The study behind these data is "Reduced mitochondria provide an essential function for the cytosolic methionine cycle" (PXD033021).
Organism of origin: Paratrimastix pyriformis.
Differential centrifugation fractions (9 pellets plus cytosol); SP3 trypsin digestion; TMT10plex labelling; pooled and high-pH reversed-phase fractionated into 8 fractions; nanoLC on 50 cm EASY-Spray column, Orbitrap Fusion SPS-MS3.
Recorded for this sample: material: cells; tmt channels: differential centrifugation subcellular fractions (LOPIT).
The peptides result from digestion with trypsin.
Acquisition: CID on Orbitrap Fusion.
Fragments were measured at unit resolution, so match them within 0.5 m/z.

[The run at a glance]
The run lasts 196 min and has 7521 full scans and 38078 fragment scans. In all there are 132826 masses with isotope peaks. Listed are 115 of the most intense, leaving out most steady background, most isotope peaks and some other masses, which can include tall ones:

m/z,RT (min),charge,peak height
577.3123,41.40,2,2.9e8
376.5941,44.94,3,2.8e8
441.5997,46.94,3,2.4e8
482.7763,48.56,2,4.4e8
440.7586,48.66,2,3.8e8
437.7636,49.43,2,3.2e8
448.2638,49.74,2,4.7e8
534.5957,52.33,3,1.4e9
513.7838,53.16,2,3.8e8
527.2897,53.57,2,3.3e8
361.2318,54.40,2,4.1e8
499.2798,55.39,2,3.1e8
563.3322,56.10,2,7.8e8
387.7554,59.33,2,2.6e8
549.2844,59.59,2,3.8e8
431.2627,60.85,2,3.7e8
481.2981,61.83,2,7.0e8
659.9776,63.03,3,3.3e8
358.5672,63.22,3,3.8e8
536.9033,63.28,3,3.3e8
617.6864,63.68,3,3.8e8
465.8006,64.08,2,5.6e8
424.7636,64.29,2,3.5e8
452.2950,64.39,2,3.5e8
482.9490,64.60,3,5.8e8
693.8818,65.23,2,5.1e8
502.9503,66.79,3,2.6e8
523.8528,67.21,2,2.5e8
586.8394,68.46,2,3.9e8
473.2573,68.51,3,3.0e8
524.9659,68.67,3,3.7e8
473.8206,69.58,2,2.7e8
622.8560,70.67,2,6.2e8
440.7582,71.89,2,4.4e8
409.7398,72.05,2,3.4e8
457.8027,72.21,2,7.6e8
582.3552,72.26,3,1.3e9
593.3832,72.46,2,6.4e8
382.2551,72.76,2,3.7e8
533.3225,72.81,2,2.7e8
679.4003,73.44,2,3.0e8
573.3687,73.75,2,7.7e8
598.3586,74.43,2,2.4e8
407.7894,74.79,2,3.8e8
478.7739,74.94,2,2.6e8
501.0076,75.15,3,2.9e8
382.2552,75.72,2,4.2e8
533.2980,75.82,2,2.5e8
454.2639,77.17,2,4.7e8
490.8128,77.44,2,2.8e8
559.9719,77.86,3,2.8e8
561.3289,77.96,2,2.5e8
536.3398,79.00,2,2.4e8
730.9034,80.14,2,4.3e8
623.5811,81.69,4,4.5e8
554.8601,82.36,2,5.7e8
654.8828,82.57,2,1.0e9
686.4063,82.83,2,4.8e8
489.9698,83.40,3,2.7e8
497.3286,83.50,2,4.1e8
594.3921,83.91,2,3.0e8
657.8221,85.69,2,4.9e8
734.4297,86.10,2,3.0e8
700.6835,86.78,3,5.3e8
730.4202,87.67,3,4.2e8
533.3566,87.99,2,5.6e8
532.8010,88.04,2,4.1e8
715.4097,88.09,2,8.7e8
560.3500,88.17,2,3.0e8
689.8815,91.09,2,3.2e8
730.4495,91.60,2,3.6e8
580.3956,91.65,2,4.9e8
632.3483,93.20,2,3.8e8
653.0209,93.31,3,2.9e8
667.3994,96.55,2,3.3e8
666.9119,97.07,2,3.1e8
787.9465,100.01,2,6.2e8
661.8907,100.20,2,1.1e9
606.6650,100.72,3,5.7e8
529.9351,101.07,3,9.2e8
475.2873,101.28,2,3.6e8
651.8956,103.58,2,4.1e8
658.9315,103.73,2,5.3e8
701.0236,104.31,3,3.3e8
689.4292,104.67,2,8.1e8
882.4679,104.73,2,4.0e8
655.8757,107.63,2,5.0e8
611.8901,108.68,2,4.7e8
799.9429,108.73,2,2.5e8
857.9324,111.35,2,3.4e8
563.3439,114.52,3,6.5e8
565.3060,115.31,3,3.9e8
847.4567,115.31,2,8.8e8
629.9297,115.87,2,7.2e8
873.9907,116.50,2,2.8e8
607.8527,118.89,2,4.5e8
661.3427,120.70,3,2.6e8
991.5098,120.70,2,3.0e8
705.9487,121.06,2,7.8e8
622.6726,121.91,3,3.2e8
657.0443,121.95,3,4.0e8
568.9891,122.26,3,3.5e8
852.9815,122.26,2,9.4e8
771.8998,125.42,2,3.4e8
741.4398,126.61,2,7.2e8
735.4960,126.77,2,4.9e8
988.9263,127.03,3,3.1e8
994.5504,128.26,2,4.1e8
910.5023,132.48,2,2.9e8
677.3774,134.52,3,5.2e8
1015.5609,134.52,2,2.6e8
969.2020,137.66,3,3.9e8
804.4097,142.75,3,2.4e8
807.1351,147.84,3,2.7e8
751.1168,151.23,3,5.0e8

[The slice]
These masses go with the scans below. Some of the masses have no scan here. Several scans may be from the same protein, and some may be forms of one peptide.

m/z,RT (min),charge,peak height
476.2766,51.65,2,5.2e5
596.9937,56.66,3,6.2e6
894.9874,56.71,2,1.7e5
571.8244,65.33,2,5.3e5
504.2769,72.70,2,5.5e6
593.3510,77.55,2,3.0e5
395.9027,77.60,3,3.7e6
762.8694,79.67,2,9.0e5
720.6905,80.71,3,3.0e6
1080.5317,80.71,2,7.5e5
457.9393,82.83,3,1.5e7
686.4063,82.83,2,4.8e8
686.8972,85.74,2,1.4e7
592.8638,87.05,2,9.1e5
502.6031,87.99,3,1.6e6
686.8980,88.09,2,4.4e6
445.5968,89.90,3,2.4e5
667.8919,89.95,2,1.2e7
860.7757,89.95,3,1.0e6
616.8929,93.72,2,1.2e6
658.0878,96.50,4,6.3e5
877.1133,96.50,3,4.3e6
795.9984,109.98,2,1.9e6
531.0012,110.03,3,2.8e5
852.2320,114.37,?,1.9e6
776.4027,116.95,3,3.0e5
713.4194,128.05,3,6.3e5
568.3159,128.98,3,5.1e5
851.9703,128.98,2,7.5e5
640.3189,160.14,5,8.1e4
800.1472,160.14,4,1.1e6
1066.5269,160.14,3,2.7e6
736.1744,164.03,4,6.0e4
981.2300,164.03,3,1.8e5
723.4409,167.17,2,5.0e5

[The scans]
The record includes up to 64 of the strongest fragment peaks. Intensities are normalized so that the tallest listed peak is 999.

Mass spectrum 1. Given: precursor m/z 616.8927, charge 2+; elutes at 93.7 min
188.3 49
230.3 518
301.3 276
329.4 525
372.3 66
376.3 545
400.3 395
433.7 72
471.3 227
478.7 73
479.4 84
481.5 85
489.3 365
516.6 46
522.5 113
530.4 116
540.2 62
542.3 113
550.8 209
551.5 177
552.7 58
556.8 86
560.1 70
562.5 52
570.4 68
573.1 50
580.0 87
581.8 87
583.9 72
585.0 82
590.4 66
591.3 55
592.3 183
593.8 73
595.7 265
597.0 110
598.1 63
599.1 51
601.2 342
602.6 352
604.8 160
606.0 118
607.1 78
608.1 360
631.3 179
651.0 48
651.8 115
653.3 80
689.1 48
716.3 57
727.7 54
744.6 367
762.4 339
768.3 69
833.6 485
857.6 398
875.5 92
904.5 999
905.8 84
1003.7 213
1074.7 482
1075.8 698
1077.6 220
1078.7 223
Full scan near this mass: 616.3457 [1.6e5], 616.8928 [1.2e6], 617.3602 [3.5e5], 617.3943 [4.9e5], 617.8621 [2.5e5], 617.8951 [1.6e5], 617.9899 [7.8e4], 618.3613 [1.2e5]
Ions assigned: y(1) 376.3, y(2) 489.3, y(3) 602.6, y(4) 762.4, y(5) 833.6, y(6) 904.5, b(1) 329.4, b(2) 400.3, b(3) 471.3, b(4) 631.3, b(5) 744.6, b(6) 857.6, a(1) 301.3, a(2) 372.3, precursor-H2O 2+ 608.1
Leading candidate: (tmt)-VAAC(cam)LLK(tmt)
Conf.: 0.99
From: Ras-related protein Rab-36 (PAPYR_2474, A0ABQ8UPF0)

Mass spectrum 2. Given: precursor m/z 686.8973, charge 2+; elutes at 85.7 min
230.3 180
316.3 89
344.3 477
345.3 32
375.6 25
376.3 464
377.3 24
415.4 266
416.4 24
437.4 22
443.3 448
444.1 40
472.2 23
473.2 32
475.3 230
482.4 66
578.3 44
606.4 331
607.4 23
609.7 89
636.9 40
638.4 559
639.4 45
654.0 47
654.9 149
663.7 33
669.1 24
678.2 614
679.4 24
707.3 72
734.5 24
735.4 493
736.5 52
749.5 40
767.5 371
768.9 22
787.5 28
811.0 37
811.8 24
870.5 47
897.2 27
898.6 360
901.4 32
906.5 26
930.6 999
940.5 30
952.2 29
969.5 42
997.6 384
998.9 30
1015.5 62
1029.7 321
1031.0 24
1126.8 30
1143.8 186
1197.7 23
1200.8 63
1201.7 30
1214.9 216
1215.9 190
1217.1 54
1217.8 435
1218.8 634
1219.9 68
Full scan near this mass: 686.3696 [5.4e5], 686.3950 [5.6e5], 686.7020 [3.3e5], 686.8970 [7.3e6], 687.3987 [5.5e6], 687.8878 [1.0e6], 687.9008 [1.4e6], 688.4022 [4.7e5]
Ions assigned: y(1) 376.3, y(2) 475.3, y(3) 638.4, y(4) 767.5, y(5) 930.6, y(6) 1029.7, b(1) 344.3, b(2) 443.3, b(3) 606.4, b(4) 735.4, b(5) 898.6, b(6) 997.6, a(1) 316.3, a(2) 415.4, a(3) 578.3, a(5) 870.5, a(6) 969.5, precursor-H2O 2+ 678.2, y(1) M+1 377.3, b(2) M+1 444.1, b(3) M+1 607.4, y(3) M+1 639.4, b(4) M+1 736.5
Leading candidate: (tmt)-NVYQ(deam)YVK(tmt)
Conf.: 0.99
From: Ribosomal protein L34e (PAPYR_1275, A0ABQ8USI9)

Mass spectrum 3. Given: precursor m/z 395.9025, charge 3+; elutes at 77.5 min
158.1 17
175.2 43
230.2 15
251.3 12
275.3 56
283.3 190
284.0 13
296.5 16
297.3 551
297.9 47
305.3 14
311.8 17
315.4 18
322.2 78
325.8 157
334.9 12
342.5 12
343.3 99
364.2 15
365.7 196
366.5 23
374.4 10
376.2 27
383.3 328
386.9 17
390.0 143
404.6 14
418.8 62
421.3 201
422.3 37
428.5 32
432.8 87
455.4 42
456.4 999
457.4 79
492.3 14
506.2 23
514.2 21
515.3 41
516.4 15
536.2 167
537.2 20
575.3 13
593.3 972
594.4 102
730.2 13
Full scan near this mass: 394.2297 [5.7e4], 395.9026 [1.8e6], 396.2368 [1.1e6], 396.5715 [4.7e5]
Ions assigned: y(1) 175.2, y(2) 322.2, y(3) 421.3, y(4) 536.2, y(5) 593.3, y(6) 2+ 365.7, b(1) 343.3, b(2) 456.4, b(4) 2+ 325.8, b(5) 2+ 383.3, b(6) 2+ 432.8, b(7) 2+ 506.2, a(2) 428.5, y(5) 2+ or b(3) 2+ 297.3, precursor-H2O 3+ 390.0, b(2) M+1 457.4, y(4) M+1 537.2, y(5) M+1 594.4
Leading candidate: (tmt)-LLHGDVFR
Conf.: 0.99
From: Transmembrane 9 superfamily member (PAPYR_2327, A0ABQ8UQ47)

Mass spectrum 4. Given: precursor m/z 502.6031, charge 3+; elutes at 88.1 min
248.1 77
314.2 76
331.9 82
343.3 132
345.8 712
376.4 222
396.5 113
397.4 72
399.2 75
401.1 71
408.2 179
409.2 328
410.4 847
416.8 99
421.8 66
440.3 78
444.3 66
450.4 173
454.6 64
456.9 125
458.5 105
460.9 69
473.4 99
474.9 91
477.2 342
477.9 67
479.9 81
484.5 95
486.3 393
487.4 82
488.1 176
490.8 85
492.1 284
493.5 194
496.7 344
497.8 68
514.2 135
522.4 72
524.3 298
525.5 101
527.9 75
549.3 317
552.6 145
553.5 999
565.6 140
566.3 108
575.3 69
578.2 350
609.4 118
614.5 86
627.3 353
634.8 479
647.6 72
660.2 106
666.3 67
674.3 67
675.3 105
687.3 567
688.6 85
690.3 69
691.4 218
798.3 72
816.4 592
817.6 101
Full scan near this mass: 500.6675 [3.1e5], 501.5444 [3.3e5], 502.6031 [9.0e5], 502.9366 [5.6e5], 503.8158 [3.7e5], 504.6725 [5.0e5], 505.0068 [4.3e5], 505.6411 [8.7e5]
Ions assigned: y(3) 409.2, y(4) 524.3, y(5) 687.3, y(6) 816.4, y(7) 2+ 477.2, b(1) 343.3, b(2) 440.3, b(3) 553.5, b(4) 2+ 345.8, b(5) 2+ 410.4, b(6) 2+ 492.1, b(7) 2+ 549.3, b(9) 2+ 666.3, y(6)-H2O 798.3, precursor-H2O 3+ 496.7
Leading candidate: (tmt)-IPLHEYDFSR
Conf.: 0.99
From: ATP-dependent RNA helicase (PAPYR_11923, A0ABQ8U2U5)

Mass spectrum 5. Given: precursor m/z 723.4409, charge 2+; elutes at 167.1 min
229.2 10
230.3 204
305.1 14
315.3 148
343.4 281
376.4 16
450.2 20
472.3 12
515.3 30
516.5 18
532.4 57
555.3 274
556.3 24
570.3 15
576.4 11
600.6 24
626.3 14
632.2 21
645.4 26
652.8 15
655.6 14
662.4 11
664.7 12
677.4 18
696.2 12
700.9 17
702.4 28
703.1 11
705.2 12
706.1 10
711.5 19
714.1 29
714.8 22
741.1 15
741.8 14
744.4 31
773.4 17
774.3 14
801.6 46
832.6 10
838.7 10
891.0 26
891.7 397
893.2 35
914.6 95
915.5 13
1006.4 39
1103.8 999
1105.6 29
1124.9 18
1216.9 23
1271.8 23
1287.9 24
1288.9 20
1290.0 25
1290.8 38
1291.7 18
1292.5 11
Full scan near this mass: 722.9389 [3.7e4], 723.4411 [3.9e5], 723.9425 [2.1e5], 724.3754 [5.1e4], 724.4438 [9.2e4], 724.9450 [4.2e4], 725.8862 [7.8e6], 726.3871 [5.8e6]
Ions assigned: y(4) 532.4, y(5) 645.4, y(6) 744.4, y(7) 891.7, y(9) 1103.8, b(1) 343.4, b(3) 555.3, b(4) 702.4, b(5) 801.6, b(6) 914.6, b(9) 1271.8, y(4)-NH3 515.3, a(1) 315.3, b(3) M+1 556.3, b(6) M+1 915.5
Leading candidate: (tmt)-IPDFVLPLFR
Conf.: 0.99
From: PH domain-containing protein (PAPYR_3037, A0ABQ8UTV2)

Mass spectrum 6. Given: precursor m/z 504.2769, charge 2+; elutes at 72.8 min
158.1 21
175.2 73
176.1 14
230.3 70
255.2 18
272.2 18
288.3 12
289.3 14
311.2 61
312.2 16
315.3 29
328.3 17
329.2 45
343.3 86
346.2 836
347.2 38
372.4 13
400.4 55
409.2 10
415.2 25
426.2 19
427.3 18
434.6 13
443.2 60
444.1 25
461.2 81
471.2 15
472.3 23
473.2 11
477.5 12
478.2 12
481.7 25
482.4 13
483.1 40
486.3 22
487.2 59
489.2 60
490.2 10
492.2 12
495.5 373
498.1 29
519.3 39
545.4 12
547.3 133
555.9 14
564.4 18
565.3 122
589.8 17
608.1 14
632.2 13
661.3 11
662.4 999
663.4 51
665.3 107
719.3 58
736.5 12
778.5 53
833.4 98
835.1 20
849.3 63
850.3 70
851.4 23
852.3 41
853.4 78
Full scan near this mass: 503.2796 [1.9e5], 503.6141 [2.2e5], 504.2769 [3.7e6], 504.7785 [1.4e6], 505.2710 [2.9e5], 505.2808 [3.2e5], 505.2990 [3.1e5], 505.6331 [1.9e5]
Ions assigned: y(1) 175.2, y(3) 346.2, y(4) 461.2, y(6) 665.3, b(1) 343.3, b(2) 400.4, b(3) 547.3, b(4) 662.4, b(5) 719.3, b(6) 833.4, y(1)-NH3 158.1, y(3)-NH3 329.2, y(4)-H2O 443.2, a(1) 315.3, a(3) 519.3, precursor-H2O 2+ 495.5, b(4) M+1 663.4
Leading candidate: (tmt)-LGFN(deam)GNR
Conf.: 0.99
From: Transmembrane 9 superfamily member (PAPYR_2327, A0ABQ8UQ47)

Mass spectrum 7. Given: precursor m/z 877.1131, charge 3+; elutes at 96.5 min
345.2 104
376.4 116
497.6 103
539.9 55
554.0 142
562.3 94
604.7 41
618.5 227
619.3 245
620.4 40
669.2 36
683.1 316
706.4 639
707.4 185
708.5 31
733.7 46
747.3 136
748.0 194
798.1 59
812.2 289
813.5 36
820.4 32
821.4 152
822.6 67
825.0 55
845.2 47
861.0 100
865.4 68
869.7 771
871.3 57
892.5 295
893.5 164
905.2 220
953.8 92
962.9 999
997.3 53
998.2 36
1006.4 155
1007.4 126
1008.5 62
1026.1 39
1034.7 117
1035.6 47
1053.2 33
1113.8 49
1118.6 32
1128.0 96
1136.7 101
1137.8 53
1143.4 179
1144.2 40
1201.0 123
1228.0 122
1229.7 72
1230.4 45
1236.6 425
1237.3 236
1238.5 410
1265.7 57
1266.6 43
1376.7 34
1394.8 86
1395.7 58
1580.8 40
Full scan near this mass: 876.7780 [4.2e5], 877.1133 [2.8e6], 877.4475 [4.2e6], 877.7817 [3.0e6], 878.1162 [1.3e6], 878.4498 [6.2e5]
Ions assigned: y(1) 376.4, y(2) 562.3, y(4) 706.4, y(5) 821.4, y(6) 892.5, y(7) 1007.4, y(15) 2+ 1143.4, b(1) 345.2, b(4) 2+ 497.6, b(5) 2+ 554.0, b(6) 2+ 618.5, b(7) 2+ 683.1, b(8) 2+ 747.3, b(9) 2+ 812.2, b(10) 2+ 869.7, b(11) 2+ 905.2, b(12) 2+ 962.9, b(13) 2+ 1006.4, b(14) 2+ 1034.7, b(15) 2+ 1128.0, y(3) or b(3)-NH3 619.3, y(4) M+1 707.4, y(6) M+1 893.5, y(7) M+1 1008.5
Leading candidate: (tmt)-DYQK(tmt)LEEEEDADSGWK(tmt)
Conf.: 0.99
From: Transmembrane 9 superfamily member (PAPYR_2327, A0ABQ8UQ47)

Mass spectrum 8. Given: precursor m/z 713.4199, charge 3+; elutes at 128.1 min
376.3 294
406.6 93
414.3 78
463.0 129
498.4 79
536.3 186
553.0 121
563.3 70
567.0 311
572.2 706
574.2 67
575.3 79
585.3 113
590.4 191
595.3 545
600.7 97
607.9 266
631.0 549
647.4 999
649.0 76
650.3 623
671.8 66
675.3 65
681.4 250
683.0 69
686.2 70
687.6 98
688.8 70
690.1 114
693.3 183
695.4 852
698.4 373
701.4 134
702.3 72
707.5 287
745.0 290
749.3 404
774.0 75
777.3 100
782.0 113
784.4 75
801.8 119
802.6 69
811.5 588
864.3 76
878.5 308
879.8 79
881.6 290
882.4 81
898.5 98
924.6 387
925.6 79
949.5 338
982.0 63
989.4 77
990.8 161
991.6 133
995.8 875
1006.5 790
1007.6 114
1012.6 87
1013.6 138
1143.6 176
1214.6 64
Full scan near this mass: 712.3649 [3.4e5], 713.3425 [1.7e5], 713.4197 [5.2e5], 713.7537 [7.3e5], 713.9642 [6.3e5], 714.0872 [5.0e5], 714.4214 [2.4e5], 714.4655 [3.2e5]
Ions assigned: y(1) 376.3, y(2) 536.3, y(3) 650.3, y(4) 749.3, y(5) 878.5, y(6) 949.5, y(7) 1006.5, y(8) 1143.6, y(8) 2+ 572.2, y(9) 1214.6, y(9) 2+ 607.9, y(12) 2+ 777.3, y(14) 2+ 898.5, b(3) 585.3, b(4) 698.4, b(5) 811.5, b(6) 924.6, b(6) 2+ 463.0, b(7) 995.8, b(7) 2+ 498.4, b(8) 2+ 567.0, b(9) 2+ 595.3, b(10) 2+ 631.0, b(11) 2+ 695.4, b(12) 2+ 745.0, b(13) 2+ 801.8, y(8)-H2O 2+ 563.3, precursor-H2O 3+ 707.5, b(6) M+1 925.6, y(7) M+1 1007.6
Leading candidate: (tmt)-IIEILIAHGAEVNC(cam)K(tmt)
Conf.: 0.99
From: Ankyrin repeat (PAPYR_7737, A0ABQ8UHX5)

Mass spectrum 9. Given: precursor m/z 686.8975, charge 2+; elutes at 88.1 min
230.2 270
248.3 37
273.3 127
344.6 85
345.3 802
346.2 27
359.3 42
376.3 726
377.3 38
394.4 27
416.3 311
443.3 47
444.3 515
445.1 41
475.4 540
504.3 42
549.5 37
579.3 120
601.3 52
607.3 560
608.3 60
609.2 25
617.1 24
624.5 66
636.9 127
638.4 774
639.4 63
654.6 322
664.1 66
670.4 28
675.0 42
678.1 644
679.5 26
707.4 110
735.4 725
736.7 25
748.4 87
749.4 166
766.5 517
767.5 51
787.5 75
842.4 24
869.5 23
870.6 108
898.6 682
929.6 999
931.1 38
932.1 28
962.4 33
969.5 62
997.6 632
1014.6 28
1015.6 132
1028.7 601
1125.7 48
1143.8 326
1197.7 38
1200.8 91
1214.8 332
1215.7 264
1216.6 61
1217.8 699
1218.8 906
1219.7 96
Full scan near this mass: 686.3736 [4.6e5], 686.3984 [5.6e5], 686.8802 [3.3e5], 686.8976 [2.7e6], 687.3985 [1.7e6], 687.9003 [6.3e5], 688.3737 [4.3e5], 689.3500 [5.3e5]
The same precursor as scan 2, but 2 min later. A modification may sit on another residue here, which would move the fragments between the two sites. Recurring here: that scan's b(4), b(5), b(6), y(1), y(2) and y(3).
Ions assigned: y(1) 376.3, y(2) 475.4, y(3) 638.4, y(4) 766.5, y(5) 929.6, y(6) 1028.7, b(1) 345.3, b(2) 444.3, b(3) 607.3, b(4) 735.4, b(5) 898.6, b(6) 997.6, y(1)-NH3 359.3, y(4)-NH3 749.4, a(2) 416.3, a(3) 579.3, a(4) 707.4, a(5) 870.6, precursor-H2O 2+ 678.1, y(1) M+1 377.3, b(2) M+1 445.1, b(3) M+1 608.3, y(3) M+1 639.4, y(4) M+1 767.5
Leading candidate: (tmt)-N(deam)VYQYVK(tmt)
Conf.: 0.99
From: Ribosomal protein L34e (PAPYR_1275, A0ABQ8USI9)

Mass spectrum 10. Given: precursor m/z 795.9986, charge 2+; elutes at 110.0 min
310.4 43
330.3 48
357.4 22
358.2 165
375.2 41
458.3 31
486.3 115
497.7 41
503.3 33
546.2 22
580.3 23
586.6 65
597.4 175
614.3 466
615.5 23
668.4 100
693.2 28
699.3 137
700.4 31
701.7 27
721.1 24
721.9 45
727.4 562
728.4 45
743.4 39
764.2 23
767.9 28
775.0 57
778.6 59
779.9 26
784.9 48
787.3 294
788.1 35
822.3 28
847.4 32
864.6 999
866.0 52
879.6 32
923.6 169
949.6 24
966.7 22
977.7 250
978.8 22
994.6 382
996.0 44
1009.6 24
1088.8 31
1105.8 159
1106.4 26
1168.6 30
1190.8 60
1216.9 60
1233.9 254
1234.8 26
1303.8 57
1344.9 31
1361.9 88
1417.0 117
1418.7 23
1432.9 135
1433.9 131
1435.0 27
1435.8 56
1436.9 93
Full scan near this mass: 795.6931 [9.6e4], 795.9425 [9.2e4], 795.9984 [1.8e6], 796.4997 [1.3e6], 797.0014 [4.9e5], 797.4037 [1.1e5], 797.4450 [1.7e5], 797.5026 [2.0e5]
Ions assigned: y(6) 668.4, y(8) 864.6, y(9) 977.7, y(10) 1105.8, y(11) 1233.9, b(1) 358.2, b(2) 486.3, b(3) 614.3, b(4) 727.4, b(6) 923.6, b(7) 994.6, b(9) 1190.8, b(10) 1303.8, b(11) 1417.0, y(10)-NH3 1088.8, a(1) 330.3, a(2) 458.3, a(7) 966.7, b(3)-NH3 or y(5) 597.4, precursor-H2O 2+ 787.3, b(4) M+1 728.4, y(9) M+1 978.8, y(11) M+1 1234.8
Leading candidate: (tmt)-QQQLPVAPVILR
Conf.: 0.99
From: Ras-related protein Rab-36 (PAPYR_2474, A0ABQ8UPF0)

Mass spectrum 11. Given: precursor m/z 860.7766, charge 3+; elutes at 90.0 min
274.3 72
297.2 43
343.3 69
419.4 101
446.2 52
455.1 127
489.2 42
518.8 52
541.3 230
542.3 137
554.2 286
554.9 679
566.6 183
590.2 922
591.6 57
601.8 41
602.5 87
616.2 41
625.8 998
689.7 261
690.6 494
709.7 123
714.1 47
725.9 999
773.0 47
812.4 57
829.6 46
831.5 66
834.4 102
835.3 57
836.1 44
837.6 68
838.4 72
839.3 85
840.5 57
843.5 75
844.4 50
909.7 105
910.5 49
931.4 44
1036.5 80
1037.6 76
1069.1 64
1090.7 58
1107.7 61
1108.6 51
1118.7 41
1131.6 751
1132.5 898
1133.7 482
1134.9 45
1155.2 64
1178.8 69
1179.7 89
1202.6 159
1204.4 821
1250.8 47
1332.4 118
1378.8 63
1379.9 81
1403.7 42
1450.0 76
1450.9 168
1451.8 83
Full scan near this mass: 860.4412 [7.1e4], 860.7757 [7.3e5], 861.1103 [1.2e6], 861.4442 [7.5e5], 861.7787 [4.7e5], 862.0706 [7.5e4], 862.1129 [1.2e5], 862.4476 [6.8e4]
Ions assigned: y(2) 274.3, y(4) 489.2, y(7) 834.4, y(10) 1131.6, y(10) 2+ 566.6, y(11) 1202.6, y(11) 2+ 601.8, y(15) 2+ 773.0, b(3) 541.3, b(6) 837.6, b(6) 2+ 419.4, b(7) 2+ 455.1, b(8) 1036.5, b(9) 1107.7, b(10) 1178.8, b(11) 2+ 625.8, b(12) 1378.8, b(12) 2+ 689.7, b(13) 2+ 725.9, y(7) M+1 835.3, b(9) M+1 1108.6
Leading candidate: (tmt)-TPLPAQAQAAAEAPAESEESQVR
Conf.: 0.90
From: Charged multivesicular body protein 3 (PAPYR_1902, A0ABQ8UUL9)

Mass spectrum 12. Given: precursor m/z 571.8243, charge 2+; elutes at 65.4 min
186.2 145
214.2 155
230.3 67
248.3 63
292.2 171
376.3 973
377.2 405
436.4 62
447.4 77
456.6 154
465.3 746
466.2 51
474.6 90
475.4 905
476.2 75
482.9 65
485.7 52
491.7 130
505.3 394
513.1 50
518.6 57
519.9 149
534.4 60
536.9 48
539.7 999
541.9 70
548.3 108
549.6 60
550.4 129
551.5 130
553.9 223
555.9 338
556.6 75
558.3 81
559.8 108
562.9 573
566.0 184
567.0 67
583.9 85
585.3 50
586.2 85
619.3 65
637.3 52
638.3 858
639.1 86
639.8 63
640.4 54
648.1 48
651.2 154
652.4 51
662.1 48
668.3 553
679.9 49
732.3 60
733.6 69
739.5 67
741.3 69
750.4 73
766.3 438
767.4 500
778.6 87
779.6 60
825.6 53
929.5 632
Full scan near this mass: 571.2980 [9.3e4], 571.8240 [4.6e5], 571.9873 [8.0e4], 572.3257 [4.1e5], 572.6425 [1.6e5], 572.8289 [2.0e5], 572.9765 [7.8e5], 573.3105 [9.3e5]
Against scan 2, the neutral mass is about 230.15 Da lighter. The peaks in common include scan 2's y(1), y(2) and y(3). Shifted by that mass: scan 2's b(4) to 505.3, b(5) to 668.3, b(6) to 767.4.
Ions assigned: y(1) 376.3, y(2) 475.4, y(3) 638.3, y(4) 766.3, y(5) 929.5, y(5) 2+ 465.3, b(2) 214.2, b(4) 505.3, b(5) 668.3, b(6) 767.4, b(6)-NH3 750.4, a(2) 186.2, a(5) 640.4, precursor-H2O 2+ 562.9, y(2) M+1 476.2
Leading candidate: NVYQYVK(tmt)
Conf.: 0.98
From: Ribosomal protein L34e (PAPYR_1275, A0ABQ8USI9)

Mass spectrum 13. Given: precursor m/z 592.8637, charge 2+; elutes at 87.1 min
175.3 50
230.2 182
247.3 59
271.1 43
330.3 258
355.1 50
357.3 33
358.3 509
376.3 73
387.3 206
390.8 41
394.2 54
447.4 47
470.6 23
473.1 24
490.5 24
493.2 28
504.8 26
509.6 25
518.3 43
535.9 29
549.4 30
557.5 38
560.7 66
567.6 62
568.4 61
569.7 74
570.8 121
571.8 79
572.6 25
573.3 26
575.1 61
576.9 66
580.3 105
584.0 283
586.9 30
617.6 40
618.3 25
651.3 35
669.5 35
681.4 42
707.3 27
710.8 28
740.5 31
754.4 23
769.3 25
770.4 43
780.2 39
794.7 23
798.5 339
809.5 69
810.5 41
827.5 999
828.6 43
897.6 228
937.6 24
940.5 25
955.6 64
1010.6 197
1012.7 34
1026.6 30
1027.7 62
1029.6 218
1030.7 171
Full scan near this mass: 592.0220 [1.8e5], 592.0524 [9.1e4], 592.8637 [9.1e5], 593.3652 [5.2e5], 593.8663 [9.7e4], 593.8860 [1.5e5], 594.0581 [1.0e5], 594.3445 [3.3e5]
Ions assigned: y(1) 175.3, y(3) 387.3, y(7) 827.5, b(1) 358.3, b(3) 568.4, b(4) 669.5, b(5) 798.5, b(6) 897.6, b(7) 1010.6, y(2)-NH3 271.1, y(7)-H2O 809.5, a(1) 330.3, a(5) 770.4, precursor-H2O 2+ 584.0, y(7) M+1 828.6
Leading candidate: (tmt)-QPLTEVLR
Conf.: 0.98
From: ATP-dependent RNA helicase (PAPYR_11923, A0ABQ8U2U5)

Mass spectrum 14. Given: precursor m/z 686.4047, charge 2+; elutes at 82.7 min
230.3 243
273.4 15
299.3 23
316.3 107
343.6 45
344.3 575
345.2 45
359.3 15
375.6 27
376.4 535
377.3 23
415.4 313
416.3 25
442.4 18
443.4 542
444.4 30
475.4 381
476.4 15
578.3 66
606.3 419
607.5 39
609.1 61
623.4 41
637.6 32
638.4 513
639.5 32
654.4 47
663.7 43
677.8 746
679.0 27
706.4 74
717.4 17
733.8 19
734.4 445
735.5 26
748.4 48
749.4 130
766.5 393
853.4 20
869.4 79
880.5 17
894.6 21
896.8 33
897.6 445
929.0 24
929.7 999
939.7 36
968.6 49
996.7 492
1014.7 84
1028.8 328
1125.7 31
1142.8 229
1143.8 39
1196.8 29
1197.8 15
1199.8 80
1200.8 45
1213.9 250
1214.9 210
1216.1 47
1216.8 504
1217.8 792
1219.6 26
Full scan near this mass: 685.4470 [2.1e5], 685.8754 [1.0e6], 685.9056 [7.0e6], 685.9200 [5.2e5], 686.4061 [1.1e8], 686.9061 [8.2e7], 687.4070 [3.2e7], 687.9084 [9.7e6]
Relative to scan 12, the neutral mass is about 229.16 Da heavier. The peaks in common include that scan's y(1), y(2), y(3), y(4) and y(5). Moved by the same mass: that scan's b(2) to 443.4, b(4) to 734.4, b(5) to 897.6, b(6) to 996.7.
Ions assigned: y(1) 376.4, y(2) 475.4, y(3) 638.4, y(4) 766.5, y(5) 929.7, y(6) 1028.8, b(1) 344.3, b(2) 443.4, b(3) 606.3, b(4) 734.4, b(5) 897.6, b(6) 996.7, y(4)-NH3 749.4, b(5)-NH3 880.5, a(1) 316.3, a(2) 415.4, a(3) 578.3, a(4) 706.4, a(6) 968.6, precursor-H2O 2+ 677.8, y(1) M+1 377.3, b(2) M+1 444.4, y(2) M+1 476.4, b(3) M+1 607.5, y(3) M+1 639.5, b(4) M+1 735.5
Leading candidate: (tmt)-NVYQYVK(tmt)
Conf.: 0.99
From: Ribosomal protein L34e (PAPYR_1275, A0ABQ8USI9)

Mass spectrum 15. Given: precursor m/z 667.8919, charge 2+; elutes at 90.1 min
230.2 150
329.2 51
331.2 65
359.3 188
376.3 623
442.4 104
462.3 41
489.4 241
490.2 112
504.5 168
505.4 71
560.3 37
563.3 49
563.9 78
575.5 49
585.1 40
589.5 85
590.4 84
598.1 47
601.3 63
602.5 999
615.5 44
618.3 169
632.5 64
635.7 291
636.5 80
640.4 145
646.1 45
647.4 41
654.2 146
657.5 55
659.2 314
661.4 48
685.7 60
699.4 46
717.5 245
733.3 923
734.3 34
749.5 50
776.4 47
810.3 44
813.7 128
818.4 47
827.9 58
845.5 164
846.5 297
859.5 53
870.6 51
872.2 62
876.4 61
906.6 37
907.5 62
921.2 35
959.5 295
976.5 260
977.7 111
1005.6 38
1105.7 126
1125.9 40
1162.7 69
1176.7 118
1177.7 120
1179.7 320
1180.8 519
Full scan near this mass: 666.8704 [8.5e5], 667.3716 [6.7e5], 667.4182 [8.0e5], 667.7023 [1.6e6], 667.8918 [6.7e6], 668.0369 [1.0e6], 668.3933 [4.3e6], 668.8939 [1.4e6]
Ions assigned: y(1) 376.3, y(2) 489.4, y(3) 602.5, y(4) 717.5, y(5) 845.5, y(6) 976.5, b(2) 490.2, b(3) 618.3, b(4) 733.3, b(5) 846.5, b(6) 959.5, y(4)-H2O 699.4, b(3)-NH3 601.3, a(1) 331.2, a(2) 462.3, b(1) or y(4) 2+ 359.3, precursor-H2O 2+ 659.2, b(4) M+1 734.3, y(6) M+1 977.7
Leading candidate: (tmt)-EMQDIIK(tmt)
Conf.: 0.99
From: ATP-dependent RNA helicase (PAPYR_11923, A0ABQ8U2U5)

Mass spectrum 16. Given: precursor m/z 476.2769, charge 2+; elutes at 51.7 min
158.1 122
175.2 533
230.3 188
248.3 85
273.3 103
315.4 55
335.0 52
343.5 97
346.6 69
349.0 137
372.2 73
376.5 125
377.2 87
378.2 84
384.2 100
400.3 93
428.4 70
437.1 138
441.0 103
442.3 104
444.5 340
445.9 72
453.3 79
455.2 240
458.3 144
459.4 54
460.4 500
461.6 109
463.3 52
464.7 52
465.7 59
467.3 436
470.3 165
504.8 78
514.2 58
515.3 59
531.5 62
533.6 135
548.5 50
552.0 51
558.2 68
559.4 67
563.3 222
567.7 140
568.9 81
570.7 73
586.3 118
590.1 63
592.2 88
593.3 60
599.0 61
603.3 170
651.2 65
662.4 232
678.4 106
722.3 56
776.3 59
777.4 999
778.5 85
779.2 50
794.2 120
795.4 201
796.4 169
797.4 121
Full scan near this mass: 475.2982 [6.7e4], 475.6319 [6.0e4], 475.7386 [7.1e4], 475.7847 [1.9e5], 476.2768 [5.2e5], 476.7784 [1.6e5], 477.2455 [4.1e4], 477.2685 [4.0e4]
Ions assigned: none made
Leading candidate: none found

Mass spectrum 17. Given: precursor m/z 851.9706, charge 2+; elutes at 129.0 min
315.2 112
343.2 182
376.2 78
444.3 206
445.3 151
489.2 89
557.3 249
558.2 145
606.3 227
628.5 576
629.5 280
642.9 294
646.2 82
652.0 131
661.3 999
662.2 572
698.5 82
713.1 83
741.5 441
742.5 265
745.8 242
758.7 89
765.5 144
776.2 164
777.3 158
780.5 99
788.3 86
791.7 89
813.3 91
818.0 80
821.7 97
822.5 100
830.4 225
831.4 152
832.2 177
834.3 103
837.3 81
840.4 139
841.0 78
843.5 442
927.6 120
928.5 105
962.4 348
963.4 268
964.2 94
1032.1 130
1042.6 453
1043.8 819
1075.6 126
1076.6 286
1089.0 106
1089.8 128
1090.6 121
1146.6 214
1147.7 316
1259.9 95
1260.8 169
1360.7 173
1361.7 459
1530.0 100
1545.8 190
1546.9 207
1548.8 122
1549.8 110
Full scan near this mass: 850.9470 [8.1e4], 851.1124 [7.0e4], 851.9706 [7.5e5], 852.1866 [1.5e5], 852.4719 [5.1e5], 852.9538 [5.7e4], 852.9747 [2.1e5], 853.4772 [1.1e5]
Ions assigned: y(4) 489.2, y(6) 661.3, y(8) 962.4, y(9) 1075.6, y(10) 1146.6, y(12) 1360.7, b(1) 343.2, b(2) 444.3, b(3) 557.3, b(4) 628.5, b(5) 741.5, b(6) 927.6, b(7) 1042.6, a(1) 315.2, b(4) M+1 629.5, y(6) M+1 662.2, b(5) M+1 742.5, y(8) M+1 963.4
Leading candidate: (tmt)-LTLAIWDTAGQER
Conf.: 0.99
From: Ras-related protein Rab-36 (PAPYR_2474, A0ABQ8UPF0)

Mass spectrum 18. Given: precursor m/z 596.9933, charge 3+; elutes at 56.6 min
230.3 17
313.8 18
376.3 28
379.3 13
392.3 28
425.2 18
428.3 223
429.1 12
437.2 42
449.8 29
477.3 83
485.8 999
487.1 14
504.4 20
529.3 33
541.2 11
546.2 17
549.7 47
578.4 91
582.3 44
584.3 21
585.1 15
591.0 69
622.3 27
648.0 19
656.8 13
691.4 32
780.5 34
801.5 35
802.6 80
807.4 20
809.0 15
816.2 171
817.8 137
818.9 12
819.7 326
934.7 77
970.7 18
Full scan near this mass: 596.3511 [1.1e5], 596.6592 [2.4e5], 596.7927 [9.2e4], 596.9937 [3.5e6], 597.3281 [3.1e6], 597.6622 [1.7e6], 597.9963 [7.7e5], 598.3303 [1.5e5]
Ions assigned: y(1) 376.3, y(2) 477.3, y(3) 578.4, y(5) 819.7, y(6) 934.7, y(9) 2+ 622.3, b(5) 2+ 428.3, b(6) 2+ 485.8, b(7) 2+ 549.7, y(5)-H2O 801.5, y(5)-NH3 802.6, b(2)-NH3 529.3
Leading candidate: (tmt)-C(cam)RPPDDQLTTK(tmt)
Conf.: 0.99
From: Transmembrane 9 superfamily member (PAPYR_2327, A0ABQ8UQ47)

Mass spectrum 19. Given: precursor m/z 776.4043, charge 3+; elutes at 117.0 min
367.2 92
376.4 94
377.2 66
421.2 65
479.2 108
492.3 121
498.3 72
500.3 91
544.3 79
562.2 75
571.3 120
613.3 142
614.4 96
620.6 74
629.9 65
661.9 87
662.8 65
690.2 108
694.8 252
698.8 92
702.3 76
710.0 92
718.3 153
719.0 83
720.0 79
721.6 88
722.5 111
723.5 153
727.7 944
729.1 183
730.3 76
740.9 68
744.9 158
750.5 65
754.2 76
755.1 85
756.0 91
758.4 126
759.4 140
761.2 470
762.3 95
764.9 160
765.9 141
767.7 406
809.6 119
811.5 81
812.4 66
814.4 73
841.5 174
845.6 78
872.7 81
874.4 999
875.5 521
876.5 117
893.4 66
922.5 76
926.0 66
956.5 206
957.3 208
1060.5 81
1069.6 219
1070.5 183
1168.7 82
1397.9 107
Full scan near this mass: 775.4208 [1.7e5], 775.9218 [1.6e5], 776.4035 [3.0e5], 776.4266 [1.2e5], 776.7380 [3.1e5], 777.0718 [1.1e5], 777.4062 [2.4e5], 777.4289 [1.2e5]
Ions assigned: y(4) 500.3, y(5) 613.3, y(7) 841.5, y(7) 2+ 421.2, y(8) 956.5, y(9) 1069.6, y(10) 1168.7, y(13) 2+ 727.7, b(4) 690.2, b(5) 761.2, b(6) 874.4, b(10) 2+ 629.9, b(3)-NH3 544.3, b(9)-H2O 2+ 571.3, b(5) M+1 762.3, b(6) M+1 875.5, y(9) M+1 1070.5
Leading candidate: (tmt)-EDSEAIPTSVIDLDLSHTR
Conf.: 0.95
From: F-box domain-containing protein (PAPYR_5385, A0ABQ8UKA4)

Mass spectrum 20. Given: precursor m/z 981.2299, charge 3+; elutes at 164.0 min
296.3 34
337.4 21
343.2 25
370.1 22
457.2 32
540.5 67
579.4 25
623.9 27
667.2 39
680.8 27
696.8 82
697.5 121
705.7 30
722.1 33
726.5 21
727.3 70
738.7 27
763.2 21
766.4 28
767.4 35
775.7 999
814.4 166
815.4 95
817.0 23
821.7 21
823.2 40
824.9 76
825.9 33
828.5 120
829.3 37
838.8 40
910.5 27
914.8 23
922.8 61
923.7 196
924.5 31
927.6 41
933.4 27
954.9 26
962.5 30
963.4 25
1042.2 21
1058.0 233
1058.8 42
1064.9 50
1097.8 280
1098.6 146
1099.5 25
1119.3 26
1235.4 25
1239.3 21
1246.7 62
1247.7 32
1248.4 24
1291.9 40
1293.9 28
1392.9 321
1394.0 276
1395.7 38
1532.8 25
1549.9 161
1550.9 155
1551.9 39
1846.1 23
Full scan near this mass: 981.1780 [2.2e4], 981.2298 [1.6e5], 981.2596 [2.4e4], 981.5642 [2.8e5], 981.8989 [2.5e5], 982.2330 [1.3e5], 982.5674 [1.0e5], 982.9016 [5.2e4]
Ions assigned: y(8) 828.5, y(9) 927.6, y(16) 1549.9, y(16) 2+ 775.7, y(17) 2+ 824.9, y(22) 2+ 1064.9, b(1) 343.2, b(3) 457.2, b(6) 814.4, b(9) 1097.8, b(11) 1293.9, b(12) 1392.9, b(12) 2+ 696.8, b(20) 2+ 1058.0, y(9)-NH3 910.5, b(6) M+1 815.4, y(8) M+1 829.3, b(12) M+1 1394.0, y(16) M+1 1550.9
Leading candidate: (tmt)-LGGPIFPSVPVVPPAADGNVTPLSAAIR
Conf.: 0.90
From: F-box domain-containing protein (PAPYR_4712, A0ABQ8URP7)

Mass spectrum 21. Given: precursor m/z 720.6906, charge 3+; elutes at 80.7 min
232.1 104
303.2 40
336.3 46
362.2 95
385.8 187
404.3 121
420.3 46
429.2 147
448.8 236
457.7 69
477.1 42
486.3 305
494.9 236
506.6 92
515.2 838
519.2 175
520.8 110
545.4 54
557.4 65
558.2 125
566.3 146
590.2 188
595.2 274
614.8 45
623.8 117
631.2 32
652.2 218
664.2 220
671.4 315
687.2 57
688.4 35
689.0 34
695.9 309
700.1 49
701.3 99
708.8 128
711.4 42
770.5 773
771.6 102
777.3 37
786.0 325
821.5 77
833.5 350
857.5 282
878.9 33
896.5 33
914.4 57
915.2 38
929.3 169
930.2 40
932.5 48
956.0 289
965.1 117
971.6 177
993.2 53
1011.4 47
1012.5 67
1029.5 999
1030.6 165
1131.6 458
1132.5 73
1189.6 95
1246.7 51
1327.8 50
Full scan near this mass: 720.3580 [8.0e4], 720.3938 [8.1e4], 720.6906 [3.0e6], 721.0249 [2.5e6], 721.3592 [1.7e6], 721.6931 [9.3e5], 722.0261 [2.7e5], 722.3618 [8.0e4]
Ions assigned: y(2) 232.1, y(3) 303.2, y(4) 404.3, y(5) 519.2, y(6) 590.2, y(8) 833.5, y(9) 932.5, y(10) 1029.5, y(10) 2+ 515.2, y(11) 1189.6, y(11) 2+ 595.2, y(12) 2+ 623.8, y(13) 2+ 652.2, y(14) 2+ 695.9, b(2) 429.2, b(3) 558.2, b(4) 671.4, b(5) 770.5, b(5) 2+ 385.8, b(6) 857.5, b(8) 971.6, b(8) 2+ 486.3, b(9) 1131.6, b(9) 2+ 566.3, b(11) 1327.8, b(11) 2+ 664.2, b(13) 2+ 786.0, b(14) 2+ 821.5, b(15) 2+ 878.9, b(16) 2+ 929.3, b(17) 2+ 965.1, y(7)-H2O 701.3, y(10)-NH3 1012.5, b(7)-H2O 896.5, b(9)-H2O 2+ 557.4, b(17)-H2O 2+ 956.0, b(5) M+1 771.6, y(10) M+1 1030.6, b(9) M+1 1132.5
Leading candidate: (tmt)-AQELVSGGC(cam)PVNEADTAGR
Conf.: 0.99
From: Ankyrin repeat (PAPYR_7737, A0ABQ8UHX5)

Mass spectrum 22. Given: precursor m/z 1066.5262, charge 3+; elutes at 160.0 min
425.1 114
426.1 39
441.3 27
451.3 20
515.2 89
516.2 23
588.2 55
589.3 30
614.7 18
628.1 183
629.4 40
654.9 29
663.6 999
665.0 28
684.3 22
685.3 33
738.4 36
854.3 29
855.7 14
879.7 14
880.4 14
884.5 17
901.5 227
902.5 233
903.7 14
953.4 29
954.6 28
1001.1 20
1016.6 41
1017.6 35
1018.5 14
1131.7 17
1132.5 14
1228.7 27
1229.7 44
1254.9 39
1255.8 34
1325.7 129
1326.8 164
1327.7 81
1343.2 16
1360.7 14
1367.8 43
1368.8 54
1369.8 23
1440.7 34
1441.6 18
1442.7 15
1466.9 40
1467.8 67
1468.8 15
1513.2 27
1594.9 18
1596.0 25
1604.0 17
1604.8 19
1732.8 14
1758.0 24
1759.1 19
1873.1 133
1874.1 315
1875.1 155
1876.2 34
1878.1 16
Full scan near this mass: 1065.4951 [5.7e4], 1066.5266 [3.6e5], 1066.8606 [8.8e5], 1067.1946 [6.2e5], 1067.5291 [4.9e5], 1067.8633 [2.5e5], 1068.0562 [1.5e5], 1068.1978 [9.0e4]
Ions assigned: y(3) 425.1, y(4) 588.2, y(7) 901.5, y(8) 1016.6, y(10) 1228.7, y(11) 1325.7, y(11) 2+ 663.6, y(12) 1440.7, b(3) 515.2, b(9) 1254.9, b(9) 2+ 628.1, b(10) 1367.8, b(11) 1466.9, b(12) 1594.9, b(13) 1758.0, b(14) 1873.1, y(5)-H2O 685.3, y(3) M+1 426.1, b(3) M+1 516.2, b(9) M+1 1255.8, y(12) M+1 1441.6, b(13) M+1 1759.1
Leading candidate: (tmt)-GLDIPEVDWIVQYDPPDDPTDYIHR
Conf.: 0.99
From: ATP-dependent RNA helicase (PAPYR_11923, A0ABQ8U2U5)

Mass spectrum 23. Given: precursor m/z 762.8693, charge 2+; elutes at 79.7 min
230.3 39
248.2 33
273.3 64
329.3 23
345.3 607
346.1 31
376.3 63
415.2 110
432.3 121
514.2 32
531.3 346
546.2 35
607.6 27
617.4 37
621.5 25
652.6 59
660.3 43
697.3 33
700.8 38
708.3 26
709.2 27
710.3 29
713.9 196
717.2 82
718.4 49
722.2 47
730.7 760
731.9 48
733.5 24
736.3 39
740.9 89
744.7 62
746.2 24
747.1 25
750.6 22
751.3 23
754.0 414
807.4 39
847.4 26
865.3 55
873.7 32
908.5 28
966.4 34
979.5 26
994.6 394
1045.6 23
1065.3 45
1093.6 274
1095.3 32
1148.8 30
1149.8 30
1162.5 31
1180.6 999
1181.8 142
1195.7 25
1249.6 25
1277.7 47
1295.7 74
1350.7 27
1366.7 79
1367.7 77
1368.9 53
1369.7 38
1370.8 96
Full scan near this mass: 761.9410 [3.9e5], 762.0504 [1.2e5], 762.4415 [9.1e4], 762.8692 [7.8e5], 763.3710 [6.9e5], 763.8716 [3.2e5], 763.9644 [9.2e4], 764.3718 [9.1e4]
Ions assigned: y(4) 531.3, y(5) 660.3, y(6) 807.4, y(7) 908.5, y(8) 979.5, y(10) 1180.6, b(1) 345.3, b(3) 546.2, b(4) 617.4, b(5) 718.4, b(7) 994.6, b(10) 1350.7, b(6)-H2O 847.4, b(2)-NH3 or y(3)-NH3 415.2, y(3) or b(2) 432.3, y(9) or b(8) 1093.6, precursor-H2O 2+ 754.0
Leading candidate: (tmt)-N(deam)SNATFEVPC(cam)R
Conf.: 0.98
From: Transmembrane 9 superfamily member (PAPYR_2327, A0ABQ8UQ47)

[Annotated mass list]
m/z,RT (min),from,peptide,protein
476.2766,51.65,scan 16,no label,-
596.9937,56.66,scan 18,(tmt)-C(cam)RPPDDQLTTK(tmt),Transmembrane 9 superfamily member (A0ABQ8UQ47)
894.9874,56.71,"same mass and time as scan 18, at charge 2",(tmt)-C(cam)RPPDDQLTTK(tmt),Transmembrane 9 superfamily member (A0ABQ8UQ47)
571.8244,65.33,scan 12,NVYQYVK(tmt),Ribosomal protein L34e (A0ABQ8USI9)
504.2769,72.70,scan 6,(tmt)-LGFN(deam)GNR,Transmembrane 9 superfamily member (A0ABQ8UQ47)
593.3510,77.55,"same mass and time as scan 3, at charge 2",(tmt)-LLHGDVFR,Transmembrane 9 superfamily member (A0ABQ8UQ47)
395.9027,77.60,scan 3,(tmt)-LLHGDVFR,Transmembrane 9 superfamily member (A0ABQ8UQ47)
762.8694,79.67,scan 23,(tmt)-N(deam)SNATFEVPC(cam)R,Transmembrane 9 superfamily member (A0ABQ8UQ47)
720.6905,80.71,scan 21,(tmt)-AQELVSGGC(cam)PVNEADTAGR,Ankyrin repeat (A0ABQ8UHX5)
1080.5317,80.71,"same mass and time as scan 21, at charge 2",(tmt)-AQELVSGGC(cam)PVNEADTAGR,Ankyrin repeat (A0ABQ8UHX5)
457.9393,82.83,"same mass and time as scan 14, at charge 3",(tmt)-NVYQYVK(tmt),Ribosomal protein L34e (A0ABQ8USI9)
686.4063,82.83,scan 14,(tmt)-NVYQYVK(tmt),Ribosomal protein L34e (A0ABQ8USI9)
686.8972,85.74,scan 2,(tmt)-NVYQ(deam)YVK(tmt),Ribosomal protein L34e (A0ABQ8USI9)
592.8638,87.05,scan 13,(tmt)-QPLTEVLR,ATP-dependent RNA helicase (A0ABQ8U2U5)
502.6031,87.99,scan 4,(tmt)-IPLHEYDFSR,ATP-dependent RNA helicase (A0ABQ8U2U5)
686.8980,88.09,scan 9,(tmt)-N(deam)VYQYVK(tmt),Ribosomal protein L34e (A0ABQ8USI9)
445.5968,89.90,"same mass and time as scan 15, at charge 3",(tmt)-EMQDIIK(tmt),ATP-dependent RNA helicase (A0ABQ8U2U5)
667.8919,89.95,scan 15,(tmt)-EMQDIIK(tmt),ATP-dependent RNA helicase (A0ABQ8U2U5)
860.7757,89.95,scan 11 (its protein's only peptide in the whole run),(tmt)-TPLPAQAQAAAEAPAESEESQVR,Charged multivesicular body protein 3 (A0ABQ8UUL9) (rests on one peptide)
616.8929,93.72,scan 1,(tmt)-VAAC(cam)LLK(tmt),Ras-related protein Rab-36 (A0ABQ8UPF0)
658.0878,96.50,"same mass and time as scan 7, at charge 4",(tmt)-DYQK(tmt)LEEEEDADSGWK(tmt),Transmembrane 9 superfamily member (A0ABQ8UQ47)
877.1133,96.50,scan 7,(tmt)-DYQK(tmt)LEEEEDADSGWK(tmt),Transmembrane 9 superfamily member (A0ABQ8UQ47)
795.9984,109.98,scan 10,(tmt)-QQQLPVAPVILR,Ras-related protein Rab-36 (A0ABQ8UPF0)
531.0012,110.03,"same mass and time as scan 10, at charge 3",(tmt)-QQQLPVAPVILR,Ras-related protein Rab-36 (A0ABQ8UPF0)
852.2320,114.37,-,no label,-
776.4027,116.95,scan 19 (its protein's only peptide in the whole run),(tmt)-EDSEAIPTSVIDLDLSHTR,F-box domain-containing protein (A0ABQ8UKA4) (rests on one peptide)
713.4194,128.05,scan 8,(tmt)-IIEILIAHGAEVNC(cam)K(tmt),Ankyrin repeat (A0ABQ8UHX5)
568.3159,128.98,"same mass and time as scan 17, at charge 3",(tmt)-LTLAIWDTAGQER,Ras-related protein Rab-36 (A0ABQ8UPF0)
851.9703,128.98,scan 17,(tmt)-LTLAIWDTAGQER,Ras-related protein Rab-36 (A0ABQ8UPF0)
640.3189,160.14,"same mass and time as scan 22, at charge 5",(tmt)-GLDIPEVDWIVQYDPPDDPTDYIHR,ATP-dependent RNA helicase (A0ABQ8U2U5)
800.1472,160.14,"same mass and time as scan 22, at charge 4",(tmt)-GLDIPEVDWIVQYDPPDDPTDYIHR,ATP-dependent RNA helicase (A0ABQ8U2U5)
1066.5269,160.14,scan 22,(tmt)-GLDIPEVDWIVQYDPPDDPTDYIHR,ATP-dependent RNA helicase (A0ABQ8U2U5)
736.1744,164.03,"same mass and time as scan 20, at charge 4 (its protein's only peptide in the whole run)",(tmt)-LGGPIFPSVPVVPPAADGNVTPLSAAIR,F-box domain-containing protein (A0ABQ8URP7) (rests on one peptide)
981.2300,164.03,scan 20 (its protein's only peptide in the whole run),(tmt)-LGGPIFPSVPVVPPAADGNVTPLSAAIR,F-box domain-containing protein (A0ABQ8URP7) (rests on one peptide)
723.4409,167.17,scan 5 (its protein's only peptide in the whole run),(tmt)-IPDFVLPLFR,PH domain-containing protein (A0ABQ8UTV2) (rests on one peptide)

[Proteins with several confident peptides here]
- Scans 1, 10 and 17: 3 peptides of Ras-related protein Rab-36 (PAPYR_2474, A0ABQ8UPF0). These scans cover residues 96-108, 203-209 and 221-232 of its 248 residues.
- Scans 3, 6, 7, 18 and 23: 5 peptides of Transmembrane 9 superfamily member (PAPYR_2327, A0ABQ8UQ47). These scans cover residues 57-67, 162-168, 262-285 and 422-432 of its 592 residues.
- Scans 4, 13, 15 and 22: 4 peptides of ATP-dependent RNA helicase (PAPYR_11923, A0ABQ8U2U5). These scans cover residues 12-18, 140-164, 198-207 and 303-310 of its 352 residues.
- Scans 8 and 21: 2 peptides of Ankyrin repeat (PAPYR_7737, A0ABQ8UHX5). These scans cover residues 99-117 and 228-242 of its 363 residues.